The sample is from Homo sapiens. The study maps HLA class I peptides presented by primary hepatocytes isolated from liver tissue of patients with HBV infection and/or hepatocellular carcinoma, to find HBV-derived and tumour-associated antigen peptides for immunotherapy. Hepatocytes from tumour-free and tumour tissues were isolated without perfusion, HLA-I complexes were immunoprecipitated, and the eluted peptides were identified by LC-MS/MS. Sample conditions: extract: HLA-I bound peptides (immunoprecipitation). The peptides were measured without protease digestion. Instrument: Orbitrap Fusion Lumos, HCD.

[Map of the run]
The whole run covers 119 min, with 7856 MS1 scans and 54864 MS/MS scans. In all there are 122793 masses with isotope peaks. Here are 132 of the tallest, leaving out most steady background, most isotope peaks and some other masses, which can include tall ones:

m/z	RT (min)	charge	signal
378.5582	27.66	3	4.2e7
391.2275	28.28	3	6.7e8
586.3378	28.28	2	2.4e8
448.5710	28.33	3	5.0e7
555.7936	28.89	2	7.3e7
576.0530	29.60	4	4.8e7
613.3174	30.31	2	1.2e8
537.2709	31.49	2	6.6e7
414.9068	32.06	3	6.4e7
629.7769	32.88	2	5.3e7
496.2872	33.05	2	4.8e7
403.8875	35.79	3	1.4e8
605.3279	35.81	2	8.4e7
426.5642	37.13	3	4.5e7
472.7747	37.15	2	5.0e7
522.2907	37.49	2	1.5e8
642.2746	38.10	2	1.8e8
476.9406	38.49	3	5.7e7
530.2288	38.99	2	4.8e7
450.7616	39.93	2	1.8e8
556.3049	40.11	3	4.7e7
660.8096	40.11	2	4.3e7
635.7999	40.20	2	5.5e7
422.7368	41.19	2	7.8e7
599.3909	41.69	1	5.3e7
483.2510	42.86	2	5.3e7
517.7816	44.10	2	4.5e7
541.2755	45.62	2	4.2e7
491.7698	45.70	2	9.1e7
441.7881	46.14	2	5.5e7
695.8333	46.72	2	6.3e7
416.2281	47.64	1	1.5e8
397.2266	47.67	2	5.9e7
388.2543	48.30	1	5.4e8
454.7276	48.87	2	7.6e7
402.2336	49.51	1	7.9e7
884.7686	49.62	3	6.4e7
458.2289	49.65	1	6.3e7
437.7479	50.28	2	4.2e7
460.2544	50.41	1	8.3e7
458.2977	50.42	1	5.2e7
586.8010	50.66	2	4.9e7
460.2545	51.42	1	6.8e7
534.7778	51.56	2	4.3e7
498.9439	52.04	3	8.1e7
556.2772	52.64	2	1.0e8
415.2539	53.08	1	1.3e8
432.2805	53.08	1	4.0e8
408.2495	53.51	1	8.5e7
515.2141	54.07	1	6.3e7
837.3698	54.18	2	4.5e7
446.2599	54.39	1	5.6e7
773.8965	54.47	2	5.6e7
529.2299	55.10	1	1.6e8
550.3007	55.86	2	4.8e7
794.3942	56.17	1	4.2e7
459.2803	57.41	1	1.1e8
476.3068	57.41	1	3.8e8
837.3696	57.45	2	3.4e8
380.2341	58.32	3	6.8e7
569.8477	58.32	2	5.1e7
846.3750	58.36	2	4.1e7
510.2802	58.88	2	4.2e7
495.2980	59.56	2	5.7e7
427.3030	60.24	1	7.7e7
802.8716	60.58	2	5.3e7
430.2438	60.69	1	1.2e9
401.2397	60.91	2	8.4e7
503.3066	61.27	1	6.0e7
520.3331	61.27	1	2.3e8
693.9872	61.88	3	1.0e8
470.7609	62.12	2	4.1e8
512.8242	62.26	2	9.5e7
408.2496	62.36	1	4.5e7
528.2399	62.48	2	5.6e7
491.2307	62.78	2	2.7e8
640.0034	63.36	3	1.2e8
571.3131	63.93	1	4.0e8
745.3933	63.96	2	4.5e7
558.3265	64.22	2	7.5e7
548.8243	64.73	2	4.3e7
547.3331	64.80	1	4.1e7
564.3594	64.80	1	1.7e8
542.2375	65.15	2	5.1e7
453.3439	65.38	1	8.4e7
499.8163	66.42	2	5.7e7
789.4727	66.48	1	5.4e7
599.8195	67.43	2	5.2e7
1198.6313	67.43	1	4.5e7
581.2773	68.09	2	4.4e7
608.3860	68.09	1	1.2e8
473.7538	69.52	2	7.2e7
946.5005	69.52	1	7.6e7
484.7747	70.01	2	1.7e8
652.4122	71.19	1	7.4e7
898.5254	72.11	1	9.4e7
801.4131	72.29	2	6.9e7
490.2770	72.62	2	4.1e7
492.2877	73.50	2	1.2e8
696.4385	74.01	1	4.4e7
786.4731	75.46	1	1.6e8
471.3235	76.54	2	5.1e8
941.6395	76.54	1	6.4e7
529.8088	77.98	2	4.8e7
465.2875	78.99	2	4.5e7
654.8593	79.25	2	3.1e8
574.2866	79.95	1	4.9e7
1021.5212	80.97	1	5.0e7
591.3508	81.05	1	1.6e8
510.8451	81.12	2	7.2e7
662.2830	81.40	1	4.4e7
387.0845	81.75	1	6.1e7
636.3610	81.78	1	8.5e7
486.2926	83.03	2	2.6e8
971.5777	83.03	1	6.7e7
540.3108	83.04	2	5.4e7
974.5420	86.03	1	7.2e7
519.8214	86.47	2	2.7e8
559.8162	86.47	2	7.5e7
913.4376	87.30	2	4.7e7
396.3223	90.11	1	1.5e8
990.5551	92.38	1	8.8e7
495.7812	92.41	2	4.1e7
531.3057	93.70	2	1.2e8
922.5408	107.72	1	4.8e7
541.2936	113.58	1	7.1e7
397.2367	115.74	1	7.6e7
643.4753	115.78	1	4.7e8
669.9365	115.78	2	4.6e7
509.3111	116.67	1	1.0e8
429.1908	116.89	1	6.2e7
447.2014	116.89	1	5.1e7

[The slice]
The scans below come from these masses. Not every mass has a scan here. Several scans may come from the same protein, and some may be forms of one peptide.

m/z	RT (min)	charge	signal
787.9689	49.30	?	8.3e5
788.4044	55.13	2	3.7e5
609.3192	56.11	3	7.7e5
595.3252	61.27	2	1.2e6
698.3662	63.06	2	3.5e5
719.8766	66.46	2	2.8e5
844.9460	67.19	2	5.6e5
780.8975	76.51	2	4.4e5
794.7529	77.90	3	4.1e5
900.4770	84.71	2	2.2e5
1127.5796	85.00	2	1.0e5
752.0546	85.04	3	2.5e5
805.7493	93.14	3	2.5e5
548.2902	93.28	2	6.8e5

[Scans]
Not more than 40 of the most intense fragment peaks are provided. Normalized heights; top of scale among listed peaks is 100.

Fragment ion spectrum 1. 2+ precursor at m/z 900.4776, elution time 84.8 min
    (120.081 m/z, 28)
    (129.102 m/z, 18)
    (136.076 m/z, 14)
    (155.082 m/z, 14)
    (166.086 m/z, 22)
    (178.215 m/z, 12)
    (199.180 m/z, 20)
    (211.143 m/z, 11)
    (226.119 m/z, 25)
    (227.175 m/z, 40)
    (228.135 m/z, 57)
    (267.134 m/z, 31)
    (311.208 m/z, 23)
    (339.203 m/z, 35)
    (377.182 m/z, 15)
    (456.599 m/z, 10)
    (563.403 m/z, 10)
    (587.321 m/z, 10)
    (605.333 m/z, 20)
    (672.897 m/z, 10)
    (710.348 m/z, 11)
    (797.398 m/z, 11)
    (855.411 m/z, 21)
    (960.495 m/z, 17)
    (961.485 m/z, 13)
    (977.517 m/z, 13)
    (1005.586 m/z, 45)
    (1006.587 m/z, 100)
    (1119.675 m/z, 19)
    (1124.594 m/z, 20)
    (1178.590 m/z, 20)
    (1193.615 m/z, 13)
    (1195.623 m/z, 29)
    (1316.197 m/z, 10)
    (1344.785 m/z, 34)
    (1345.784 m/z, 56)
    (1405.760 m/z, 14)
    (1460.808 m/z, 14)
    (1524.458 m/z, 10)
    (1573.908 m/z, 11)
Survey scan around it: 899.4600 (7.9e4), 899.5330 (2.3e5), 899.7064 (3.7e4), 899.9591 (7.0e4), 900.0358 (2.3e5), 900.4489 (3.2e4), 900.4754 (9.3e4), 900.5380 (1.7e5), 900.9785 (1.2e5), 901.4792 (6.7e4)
Leading candidate: LNITNNGIHFAPLQTF
Estimated confidence: very high
Assigned peaks: 166.086 y1, 267.134 y2, 605.333 y5, 960.495 y8, 228.135 b2, 977.517 b9, 1124.594 b10, 1195.623 b11, 1405.760 b13, 377.182 y3-H2O, 587.321 y5-H2O, 710.348 b7-NH3, 1178.590 b11-NH3, 339.203 PLQ internal, 120.081 immonium F

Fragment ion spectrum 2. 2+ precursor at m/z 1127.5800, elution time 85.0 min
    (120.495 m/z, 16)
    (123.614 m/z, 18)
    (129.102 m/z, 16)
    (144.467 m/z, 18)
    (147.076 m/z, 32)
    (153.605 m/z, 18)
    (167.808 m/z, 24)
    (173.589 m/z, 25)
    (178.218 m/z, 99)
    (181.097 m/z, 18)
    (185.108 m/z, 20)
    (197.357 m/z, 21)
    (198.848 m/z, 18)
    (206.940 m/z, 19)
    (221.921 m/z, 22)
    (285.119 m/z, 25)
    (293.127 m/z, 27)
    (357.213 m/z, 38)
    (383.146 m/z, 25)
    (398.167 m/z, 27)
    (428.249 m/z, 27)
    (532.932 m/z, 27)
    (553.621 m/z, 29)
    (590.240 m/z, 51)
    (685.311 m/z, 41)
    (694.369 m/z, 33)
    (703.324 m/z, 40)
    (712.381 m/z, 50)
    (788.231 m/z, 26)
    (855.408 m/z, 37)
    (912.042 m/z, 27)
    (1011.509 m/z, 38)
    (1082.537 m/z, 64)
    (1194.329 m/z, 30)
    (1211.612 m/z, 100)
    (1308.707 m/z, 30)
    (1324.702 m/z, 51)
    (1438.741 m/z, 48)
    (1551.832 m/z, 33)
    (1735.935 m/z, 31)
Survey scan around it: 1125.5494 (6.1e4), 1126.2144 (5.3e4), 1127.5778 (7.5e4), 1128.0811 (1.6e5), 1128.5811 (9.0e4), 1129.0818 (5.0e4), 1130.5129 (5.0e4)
Leading candidate: SSQSEALLNITNNGIHFAPLQ
Estimated confidence: very high
Assigned peaks: 147.076 y1, 357.213 y3, 428.249 y4, 712.381 y6, 1211.612 y11, 1324.702 y12, 1438.741 y13, 1551.832 y14, 1735.935 y16, 590.240 b6, 703.324 b7, 285.119 b3-H2O, 685.311 b7-H2O

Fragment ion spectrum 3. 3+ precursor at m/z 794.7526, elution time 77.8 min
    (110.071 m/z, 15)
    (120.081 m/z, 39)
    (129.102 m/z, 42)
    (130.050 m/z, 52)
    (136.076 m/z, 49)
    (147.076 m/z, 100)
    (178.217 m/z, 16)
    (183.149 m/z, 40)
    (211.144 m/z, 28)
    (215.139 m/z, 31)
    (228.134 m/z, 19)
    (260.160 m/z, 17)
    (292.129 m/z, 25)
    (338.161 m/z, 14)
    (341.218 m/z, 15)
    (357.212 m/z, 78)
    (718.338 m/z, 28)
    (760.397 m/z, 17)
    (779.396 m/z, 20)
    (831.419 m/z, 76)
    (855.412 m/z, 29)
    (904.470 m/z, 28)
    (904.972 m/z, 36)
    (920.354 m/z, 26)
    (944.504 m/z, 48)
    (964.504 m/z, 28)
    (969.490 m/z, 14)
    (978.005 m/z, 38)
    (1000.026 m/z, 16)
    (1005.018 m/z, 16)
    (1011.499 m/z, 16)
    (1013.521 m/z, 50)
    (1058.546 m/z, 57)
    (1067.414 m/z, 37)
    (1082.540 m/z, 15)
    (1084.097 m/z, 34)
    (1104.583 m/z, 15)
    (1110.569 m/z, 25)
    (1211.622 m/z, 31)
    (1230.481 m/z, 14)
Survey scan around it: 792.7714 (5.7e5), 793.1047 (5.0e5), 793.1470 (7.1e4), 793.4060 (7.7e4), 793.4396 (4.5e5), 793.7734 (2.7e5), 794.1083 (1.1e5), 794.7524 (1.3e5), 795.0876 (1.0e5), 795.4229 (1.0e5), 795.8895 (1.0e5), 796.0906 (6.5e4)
Relative to scan 2, this peptide measures about 128.09 Da heavier. Shared peaks include scan 2's y1, y3 and y11. Shifted by that mass: that scan's b6 to 718.338 (b7 here), b7 to 831.419 (b8 here).
Leading candidate: KSSQSEALLNITNNGIHFAPLQ
Estimated confidence: very high
Assigned peaks: 147.076 y1, 260.160 y2, 357.212 y3, 1110.569 y10, 1211.622 y11, 718.338 b7, 831.419 b8, 944.504 b9, 1058.546 b10, 779.396 b15++, 904.470 b17++, 978.005 b18++, 1013.521 b19++, 130.050 y1-NH3, 969.490 b18-NH3++, 1005.018 b19-NH3++, 183.149 PL-CO internal, 211.144 PL internal, 215.139 IT internal, 228.134 LN internal, 341.218 LLN internal, 110.071 immonium H, 120.081 immonium F, 904.972 b17++ iso1

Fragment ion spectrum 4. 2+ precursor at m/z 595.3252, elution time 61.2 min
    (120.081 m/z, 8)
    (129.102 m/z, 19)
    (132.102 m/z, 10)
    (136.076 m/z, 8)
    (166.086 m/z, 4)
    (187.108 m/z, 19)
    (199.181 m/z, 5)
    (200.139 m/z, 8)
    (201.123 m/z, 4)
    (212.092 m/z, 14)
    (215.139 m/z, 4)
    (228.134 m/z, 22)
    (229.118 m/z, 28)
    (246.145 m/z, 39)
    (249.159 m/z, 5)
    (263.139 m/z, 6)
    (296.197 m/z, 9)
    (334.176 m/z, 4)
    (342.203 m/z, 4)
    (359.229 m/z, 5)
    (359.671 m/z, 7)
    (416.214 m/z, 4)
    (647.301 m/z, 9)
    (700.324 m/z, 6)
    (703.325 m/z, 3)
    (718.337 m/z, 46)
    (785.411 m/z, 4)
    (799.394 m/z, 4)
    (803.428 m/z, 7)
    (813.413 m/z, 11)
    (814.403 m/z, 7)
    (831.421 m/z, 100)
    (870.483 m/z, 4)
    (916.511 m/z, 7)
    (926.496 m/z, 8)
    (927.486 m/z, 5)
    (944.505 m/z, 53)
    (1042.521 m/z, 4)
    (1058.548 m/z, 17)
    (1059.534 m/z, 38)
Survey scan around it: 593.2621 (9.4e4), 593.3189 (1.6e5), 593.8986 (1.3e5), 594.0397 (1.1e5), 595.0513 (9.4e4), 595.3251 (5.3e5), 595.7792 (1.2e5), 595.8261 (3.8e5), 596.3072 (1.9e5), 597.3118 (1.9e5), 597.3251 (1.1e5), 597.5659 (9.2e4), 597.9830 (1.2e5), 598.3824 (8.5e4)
Against scan 3, the neutral mass is about 1192.60 Da lighter. Recurring here: scan 3's b7, b8, b9 and b10.
Leading candidate: KSSQSEALLNI
Estimated confidence: very high
Assigned peaks: 132.102 y1, 246.145 y2, 359.229 y3, 647.301 b6, 718.337 b7, 359.671 b7++, 831.421 b8, 416.214 b8++, 944.505 b9, 1058.548 b10, 228.134 y2-H2O, 229.118 y2-NH3, 342.203 y3-NH3, 700.324 b7-H2O, 813.413 b8-H2O, 926.496 b9-H2O, 927.486 b9-NH3, 803.428 a8, 916.511 a9

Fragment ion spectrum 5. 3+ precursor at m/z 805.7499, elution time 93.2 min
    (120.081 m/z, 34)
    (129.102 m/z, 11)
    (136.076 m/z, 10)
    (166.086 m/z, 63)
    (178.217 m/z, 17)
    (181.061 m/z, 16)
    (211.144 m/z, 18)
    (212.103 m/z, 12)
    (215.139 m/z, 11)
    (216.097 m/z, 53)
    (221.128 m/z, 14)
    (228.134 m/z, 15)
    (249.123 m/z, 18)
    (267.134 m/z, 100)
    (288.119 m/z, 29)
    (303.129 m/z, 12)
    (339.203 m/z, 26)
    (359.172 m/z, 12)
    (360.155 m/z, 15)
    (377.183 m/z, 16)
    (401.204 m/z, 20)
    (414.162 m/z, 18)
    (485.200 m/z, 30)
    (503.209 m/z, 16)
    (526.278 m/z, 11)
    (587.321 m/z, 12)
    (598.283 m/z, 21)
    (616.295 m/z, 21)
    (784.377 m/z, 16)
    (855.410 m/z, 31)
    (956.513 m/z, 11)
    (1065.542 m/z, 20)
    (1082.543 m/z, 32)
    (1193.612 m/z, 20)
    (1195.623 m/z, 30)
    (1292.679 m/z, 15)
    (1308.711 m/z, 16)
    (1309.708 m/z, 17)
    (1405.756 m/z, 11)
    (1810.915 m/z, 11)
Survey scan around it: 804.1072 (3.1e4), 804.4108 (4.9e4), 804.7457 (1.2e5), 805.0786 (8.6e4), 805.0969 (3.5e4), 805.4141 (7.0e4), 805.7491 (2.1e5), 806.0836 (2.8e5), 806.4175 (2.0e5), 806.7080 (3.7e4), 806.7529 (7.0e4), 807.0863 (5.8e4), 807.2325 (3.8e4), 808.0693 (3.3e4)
Against scan 1, the neutral mass is about 615.29 Da heavier. Shared peaks include that scan's y1 and y2. Moved by the same mass: that scan's b11 to 1810.915 (b17 here).
Leading candidate: SQSEALLNITNNGIHFAPLQTF
Estimated confidence: high
Assigned peaks: 166.086 y1, 267.134 y2, 216.097 b2, 303.129 b3, 503.209 b5, 616.295 b6, 956.513 b9, 1810.915 b17, 249.123 y2-H2O, 377.183 y3-H2O, 587.321 y5-H2O, 414.162 b4-H2O, 485.200 b5-H2O, 598.283 b6-H2O, 211.144 PL internal, 215.139 IT internal, 228.134 LN internal, 288.119 SEA internal, 339.203 PLQ internal, 401.204 SEAL internal, 120.081 immonium F

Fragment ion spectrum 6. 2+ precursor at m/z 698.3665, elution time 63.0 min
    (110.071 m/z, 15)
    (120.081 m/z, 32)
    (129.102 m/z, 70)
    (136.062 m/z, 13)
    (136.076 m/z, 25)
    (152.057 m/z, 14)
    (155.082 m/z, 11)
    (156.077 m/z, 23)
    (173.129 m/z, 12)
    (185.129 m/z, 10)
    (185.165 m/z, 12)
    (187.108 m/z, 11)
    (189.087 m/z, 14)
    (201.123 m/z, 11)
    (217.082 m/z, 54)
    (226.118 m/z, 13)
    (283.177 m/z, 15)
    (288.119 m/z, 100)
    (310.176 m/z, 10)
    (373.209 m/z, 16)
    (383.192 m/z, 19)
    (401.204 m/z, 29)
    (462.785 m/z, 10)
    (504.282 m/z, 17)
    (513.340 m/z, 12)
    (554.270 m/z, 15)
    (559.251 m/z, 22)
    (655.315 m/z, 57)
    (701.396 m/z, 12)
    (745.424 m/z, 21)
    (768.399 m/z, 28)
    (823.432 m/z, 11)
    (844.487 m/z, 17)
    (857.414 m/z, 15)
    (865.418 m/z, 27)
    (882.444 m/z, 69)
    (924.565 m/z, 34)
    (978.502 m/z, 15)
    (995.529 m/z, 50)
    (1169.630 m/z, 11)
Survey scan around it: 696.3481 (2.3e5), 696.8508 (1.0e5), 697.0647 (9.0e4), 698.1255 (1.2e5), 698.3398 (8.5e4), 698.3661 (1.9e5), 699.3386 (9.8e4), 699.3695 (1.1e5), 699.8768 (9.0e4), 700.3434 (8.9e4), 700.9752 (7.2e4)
Leading candidate: SEALLNITNNGIH
Estimated confidence: very high
Assigned peaks: 156.077 y1, 554.270 y5, 655.315 y6, 768.399 y7, 882.444 y8, 995.529 y9, 217.082 b2, 288.119 b3, 401.204 b4, 865.418 y8-NH3, 978.502 y9-NH3, 383.192 b4-H2O, 189.087 a2, 373.209 a4, 185.129 AL internal, 110.071 immonium H

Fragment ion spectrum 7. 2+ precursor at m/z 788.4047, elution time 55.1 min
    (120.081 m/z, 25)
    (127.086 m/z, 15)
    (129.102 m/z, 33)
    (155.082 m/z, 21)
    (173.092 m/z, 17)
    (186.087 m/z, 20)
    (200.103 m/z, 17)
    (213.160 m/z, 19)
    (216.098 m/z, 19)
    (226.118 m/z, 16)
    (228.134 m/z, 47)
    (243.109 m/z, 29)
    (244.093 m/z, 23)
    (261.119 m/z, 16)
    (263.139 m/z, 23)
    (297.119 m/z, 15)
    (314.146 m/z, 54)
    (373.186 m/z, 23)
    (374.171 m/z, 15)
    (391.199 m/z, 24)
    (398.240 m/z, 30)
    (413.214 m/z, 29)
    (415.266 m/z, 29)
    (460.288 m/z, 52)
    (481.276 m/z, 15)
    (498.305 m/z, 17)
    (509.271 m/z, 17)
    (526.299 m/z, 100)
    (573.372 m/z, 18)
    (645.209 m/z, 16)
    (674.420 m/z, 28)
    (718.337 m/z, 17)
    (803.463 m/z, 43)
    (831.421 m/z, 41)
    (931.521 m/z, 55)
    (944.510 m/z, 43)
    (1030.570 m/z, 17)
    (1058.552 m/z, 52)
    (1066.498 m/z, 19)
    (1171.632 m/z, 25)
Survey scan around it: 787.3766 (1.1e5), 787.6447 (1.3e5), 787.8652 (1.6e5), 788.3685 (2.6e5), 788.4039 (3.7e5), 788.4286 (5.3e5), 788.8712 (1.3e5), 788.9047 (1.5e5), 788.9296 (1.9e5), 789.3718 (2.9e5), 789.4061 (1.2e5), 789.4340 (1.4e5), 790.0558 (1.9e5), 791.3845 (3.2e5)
Relative to scan 4, the neutral mass is about 386.16 Da heavier. Recurring here: scan 4's b7, b8, b9 and b10.
Leading candidate: KSSQSEALLNITNNG
Estimated confidence: high
Assigned peaks: 718.337 b7, 831.421 b8, 944.510 b9, 1058.552 b10, 1171.632 b11, 413.214 b4-H2O

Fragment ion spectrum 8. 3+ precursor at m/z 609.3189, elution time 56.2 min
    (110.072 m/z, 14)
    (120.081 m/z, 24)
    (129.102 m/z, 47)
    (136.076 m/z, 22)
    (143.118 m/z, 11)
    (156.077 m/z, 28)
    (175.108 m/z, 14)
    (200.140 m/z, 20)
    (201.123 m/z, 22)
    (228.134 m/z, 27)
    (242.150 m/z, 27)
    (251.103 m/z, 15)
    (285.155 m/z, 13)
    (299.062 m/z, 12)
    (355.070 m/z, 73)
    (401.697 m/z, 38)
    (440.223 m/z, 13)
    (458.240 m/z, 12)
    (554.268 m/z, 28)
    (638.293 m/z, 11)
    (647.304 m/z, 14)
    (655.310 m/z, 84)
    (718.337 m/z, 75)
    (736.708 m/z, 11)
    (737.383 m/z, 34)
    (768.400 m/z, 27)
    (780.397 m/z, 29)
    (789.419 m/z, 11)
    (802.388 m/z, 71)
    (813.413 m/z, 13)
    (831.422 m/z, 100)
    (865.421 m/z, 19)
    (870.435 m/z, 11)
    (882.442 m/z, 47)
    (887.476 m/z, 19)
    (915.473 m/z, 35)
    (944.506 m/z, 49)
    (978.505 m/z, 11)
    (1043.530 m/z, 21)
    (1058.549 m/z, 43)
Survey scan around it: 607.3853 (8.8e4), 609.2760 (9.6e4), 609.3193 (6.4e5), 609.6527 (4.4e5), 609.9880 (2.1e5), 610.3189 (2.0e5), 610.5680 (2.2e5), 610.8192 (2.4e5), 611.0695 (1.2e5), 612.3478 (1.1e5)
Compared with scan 7, this peptide measures about 250.14 Da heavier. Recurring here: that scan's b7, b8, b9 and b10.
Leading candidate: KSSQSEALLNITNNGIH
Estimated confidence: very high
Assigned peaks: 156.077 y1, 440.223 y4, 554.268 y5, 655.310 y6, 768.400 y7, 882.442 y8, 647.304 b6, 718.337 b7, 831.422 b8, 944.506 b9, 1058.549 b10, 638.293 y6-NH3, 865.421 y8-NH3, 978.505 y9-NH3, 285.155 b3-H2O, 813.413 b8-H2O, 200.140 LN-CO internal, 228.134 LN internal, 110.072 immonium H

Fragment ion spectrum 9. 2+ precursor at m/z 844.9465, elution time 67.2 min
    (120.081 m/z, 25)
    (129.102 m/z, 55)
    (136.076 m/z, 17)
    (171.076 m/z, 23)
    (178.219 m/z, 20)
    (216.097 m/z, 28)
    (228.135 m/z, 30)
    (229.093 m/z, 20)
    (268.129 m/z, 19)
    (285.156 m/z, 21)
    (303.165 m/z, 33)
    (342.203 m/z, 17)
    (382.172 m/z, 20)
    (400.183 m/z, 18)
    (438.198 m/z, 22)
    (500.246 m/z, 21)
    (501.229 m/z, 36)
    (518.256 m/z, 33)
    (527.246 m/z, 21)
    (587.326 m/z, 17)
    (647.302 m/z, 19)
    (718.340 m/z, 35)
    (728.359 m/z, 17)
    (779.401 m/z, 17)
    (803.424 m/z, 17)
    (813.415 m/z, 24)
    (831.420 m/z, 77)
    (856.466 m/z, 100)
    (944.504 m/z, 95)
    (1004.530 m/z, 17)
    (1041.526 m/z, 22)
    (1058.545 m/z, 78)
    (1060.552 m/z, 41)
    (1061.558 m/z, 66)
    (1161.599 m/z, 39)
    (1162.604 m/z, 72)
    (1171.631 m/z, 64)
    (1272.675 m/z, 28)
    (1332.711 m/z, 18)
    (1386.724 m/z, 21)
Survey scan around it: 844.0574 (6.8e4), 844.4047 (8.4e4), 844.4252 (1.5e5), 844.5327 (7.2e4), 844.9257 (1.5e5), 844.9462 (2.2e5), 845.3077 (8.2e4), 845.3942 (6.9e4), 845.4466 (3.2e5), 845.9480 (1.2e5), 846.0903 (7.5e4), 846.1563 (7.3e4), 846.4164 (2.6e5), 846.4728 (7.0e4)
Relative to scan 7, the neutral mass is about 113.08 Da heavier. The peaks in common include that scan's b7, b8, b9, b10 and b11.
Leading candidate: KSSQSEALLNITNNGI
Estimated confidence: very high
Assigned peaks: 303.165 b3, 518.256 b5, 647.302 b6, 718.340 b7, 831.420 b8, 944.504 b9, 1058.545 b10, 1171.631 b11, 1272.675 b12, 1386.724 b13, 779.401 b15++, 400.183 y4-NH3, 728.359 y7-NH3, 285.156 b3-H2O, 500.246 b5-H2O, 501.229 b5-NH3, 813.415 b8-H2O, 1041.526 b10-NH3, 803.424 a8, 216.097 SQ internal, 228.135 LN internal, 229.093 NN internal

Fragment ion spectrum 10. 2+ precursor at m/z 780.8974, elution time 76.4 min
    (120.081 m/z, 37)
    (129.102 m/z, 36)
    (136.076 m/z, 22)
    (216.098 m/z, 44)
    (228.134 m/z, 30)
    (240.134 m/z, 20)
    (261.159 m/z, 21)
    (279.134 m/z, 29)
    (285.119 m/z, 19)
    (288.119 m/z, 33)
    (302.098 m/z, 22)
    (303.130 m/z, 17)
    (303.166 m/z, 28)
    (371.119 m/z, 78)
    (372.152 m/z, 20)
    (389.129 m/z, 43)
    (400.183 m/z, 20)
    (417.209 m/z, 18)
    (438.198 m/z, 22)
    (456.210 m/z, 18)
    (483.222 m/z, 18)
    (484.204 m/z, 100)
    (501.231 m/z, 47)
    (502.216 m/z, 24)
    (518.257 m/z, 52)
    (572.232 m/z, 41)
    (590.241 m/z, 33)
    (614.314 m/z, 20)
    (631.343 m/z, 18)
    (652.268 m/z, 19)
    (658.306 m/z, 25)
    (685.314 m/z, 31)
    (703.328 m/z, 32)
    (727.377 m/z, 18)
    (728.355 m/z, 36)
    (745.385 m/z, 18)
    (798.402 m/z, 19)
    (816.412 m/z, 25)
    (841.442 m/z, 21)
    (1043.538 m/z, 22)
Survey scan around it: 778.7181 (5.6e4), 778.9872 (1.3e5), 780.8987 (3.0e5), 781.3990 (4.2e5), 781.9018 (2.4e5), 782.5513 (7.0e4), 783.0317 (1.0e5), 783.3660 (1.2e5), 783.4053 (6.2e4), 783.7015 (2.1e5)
Relative to scan 9, the neutral mass is about 128.10 Da lighter. Moved by the same mass: scan 9's b7 to 590.241 (b6 here), b8 to 703.328 (b7 here), b9 to 816.412 (b8 here), b11 to 1043.538 (b10 here).
Leading candidate: SSQSEALLNITNNGI
Estimated confidence: very high
Assigned peaks: 303.166 y3, 417.209 y4, 518.257 y5, 631.343 y6, 745.385 y7, 303.130 b3, 590.241 b6, 703.328 b7, 816.412 b8, 1043.538 b10, 400.183 y4-NH3, 501.231 y5-NH3, 614.314 y6-NH3, 727.377 y7-H2O, 728.355 y7-NH3, 841.442 y8-NH3, 285.119 b3-H2O, 372.152 b4-H2O, 572.232 b6-H2O, 685.314 b7-H2O, 798.402 b8-H2O, 216.098 SQ internal, 228.134 LN internal, 288.119 SEA internal

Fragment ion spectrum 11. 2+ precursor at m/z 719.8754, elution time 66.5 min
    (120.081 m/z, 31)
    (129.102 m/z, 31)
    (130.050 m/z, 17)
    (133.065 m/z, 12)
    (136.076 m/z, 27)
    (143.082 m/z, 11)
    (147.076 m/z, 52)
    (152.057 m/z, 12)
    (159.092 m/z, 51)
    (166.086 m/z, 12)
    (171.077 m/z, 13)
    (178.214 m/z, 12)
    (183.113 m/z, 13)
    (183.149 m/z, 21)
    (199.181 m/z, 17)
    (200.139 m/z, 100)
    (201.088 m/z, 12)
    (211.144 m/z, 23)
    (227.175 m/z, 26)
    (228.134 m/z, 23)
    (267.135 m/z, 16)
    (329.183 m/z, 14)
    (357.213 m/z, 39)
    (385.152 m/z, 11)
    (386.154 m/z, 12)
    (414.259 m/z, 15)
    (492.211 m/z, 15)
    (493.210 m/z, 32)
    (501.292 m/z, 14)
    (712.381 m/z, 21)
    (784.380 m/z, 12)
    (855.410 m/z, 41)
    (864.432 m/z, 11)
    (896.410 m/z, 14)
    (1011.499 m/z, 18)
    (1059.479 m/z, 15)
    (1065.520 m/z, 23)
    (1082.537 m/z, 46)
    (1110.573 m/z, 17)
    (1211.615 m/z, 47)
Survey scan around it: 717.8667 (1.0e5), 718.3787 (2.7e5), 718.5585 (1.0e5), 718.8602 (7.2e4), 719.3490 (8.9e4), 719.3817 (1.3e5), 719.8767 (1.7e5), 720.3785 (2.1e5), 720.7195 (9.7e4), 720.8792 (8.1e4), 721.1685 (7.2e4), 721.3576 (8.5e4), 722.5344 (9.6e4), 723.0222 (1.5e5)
Against scan 2, this peptide measures about 815.41 Da lighter. Recurring here: that scan's y1, y3, y6 and y11.
Leading candidate: NITNNGIHFAPLQ
Estimated confidence: very high
Assigned peaks: 147.076 y1, 357.213 y3, 712.381 y6, 1110.573 y10, 1211.615 y11, 228.134 b2, 329.183 b3, 864.432 b8, 1011.499 b9, 1082.537 b10, 130.050 y1-NH3, 1065.520 b10-NH3, 200.139 a2, 183.149 PL-CO internal, 211.144 PL internal, 120.081 immonium F

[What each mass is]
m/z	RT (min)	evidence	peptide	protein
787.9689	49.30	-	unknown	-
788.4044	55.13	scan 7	KSSQSEALLNITNNG	ACADSB
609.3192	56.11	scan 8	KSSQSEALLNITNNGIH	ACADSB
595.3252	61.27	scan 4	KSSQSEALLNI	ACADSB
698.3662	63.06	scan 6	SEALLNITNNGIH	ACADSB
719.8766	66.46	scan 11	NITNNGIHFAPLQ	ACADSB
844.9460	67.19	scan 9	KSSQSEALLNITNNGI	ACADSB
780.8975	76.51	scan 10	SSQSEALLNITNNGI	ACADSB
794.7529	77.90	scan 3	KSSQSEALLNITNNGIHFAPLQ	ACADSB
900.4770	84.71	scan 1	LNITNNGIHFAPLQTF	ACADSB
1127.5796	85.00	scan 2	SSQSEALLNITNNGIHFAPLQ	ACADSB
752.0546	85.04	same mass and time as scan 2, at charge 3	SSQSEALLNITNNGIHFAPLQ	ACADSB
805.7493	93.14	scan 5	SQSEALLNITNNGIHFAPLQTF	ACADSB
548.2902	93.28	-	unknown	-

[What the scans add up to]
- Scans 1, 2, 3, 4, 5, 6, 7, 8, 9, 10 and 11: 11 peptides of Short/branched chain specific acyl-CoA dehydrogenase, mitochondrial (ACADSB, P45954). These scans cover residues 34-57 of its 432 residues.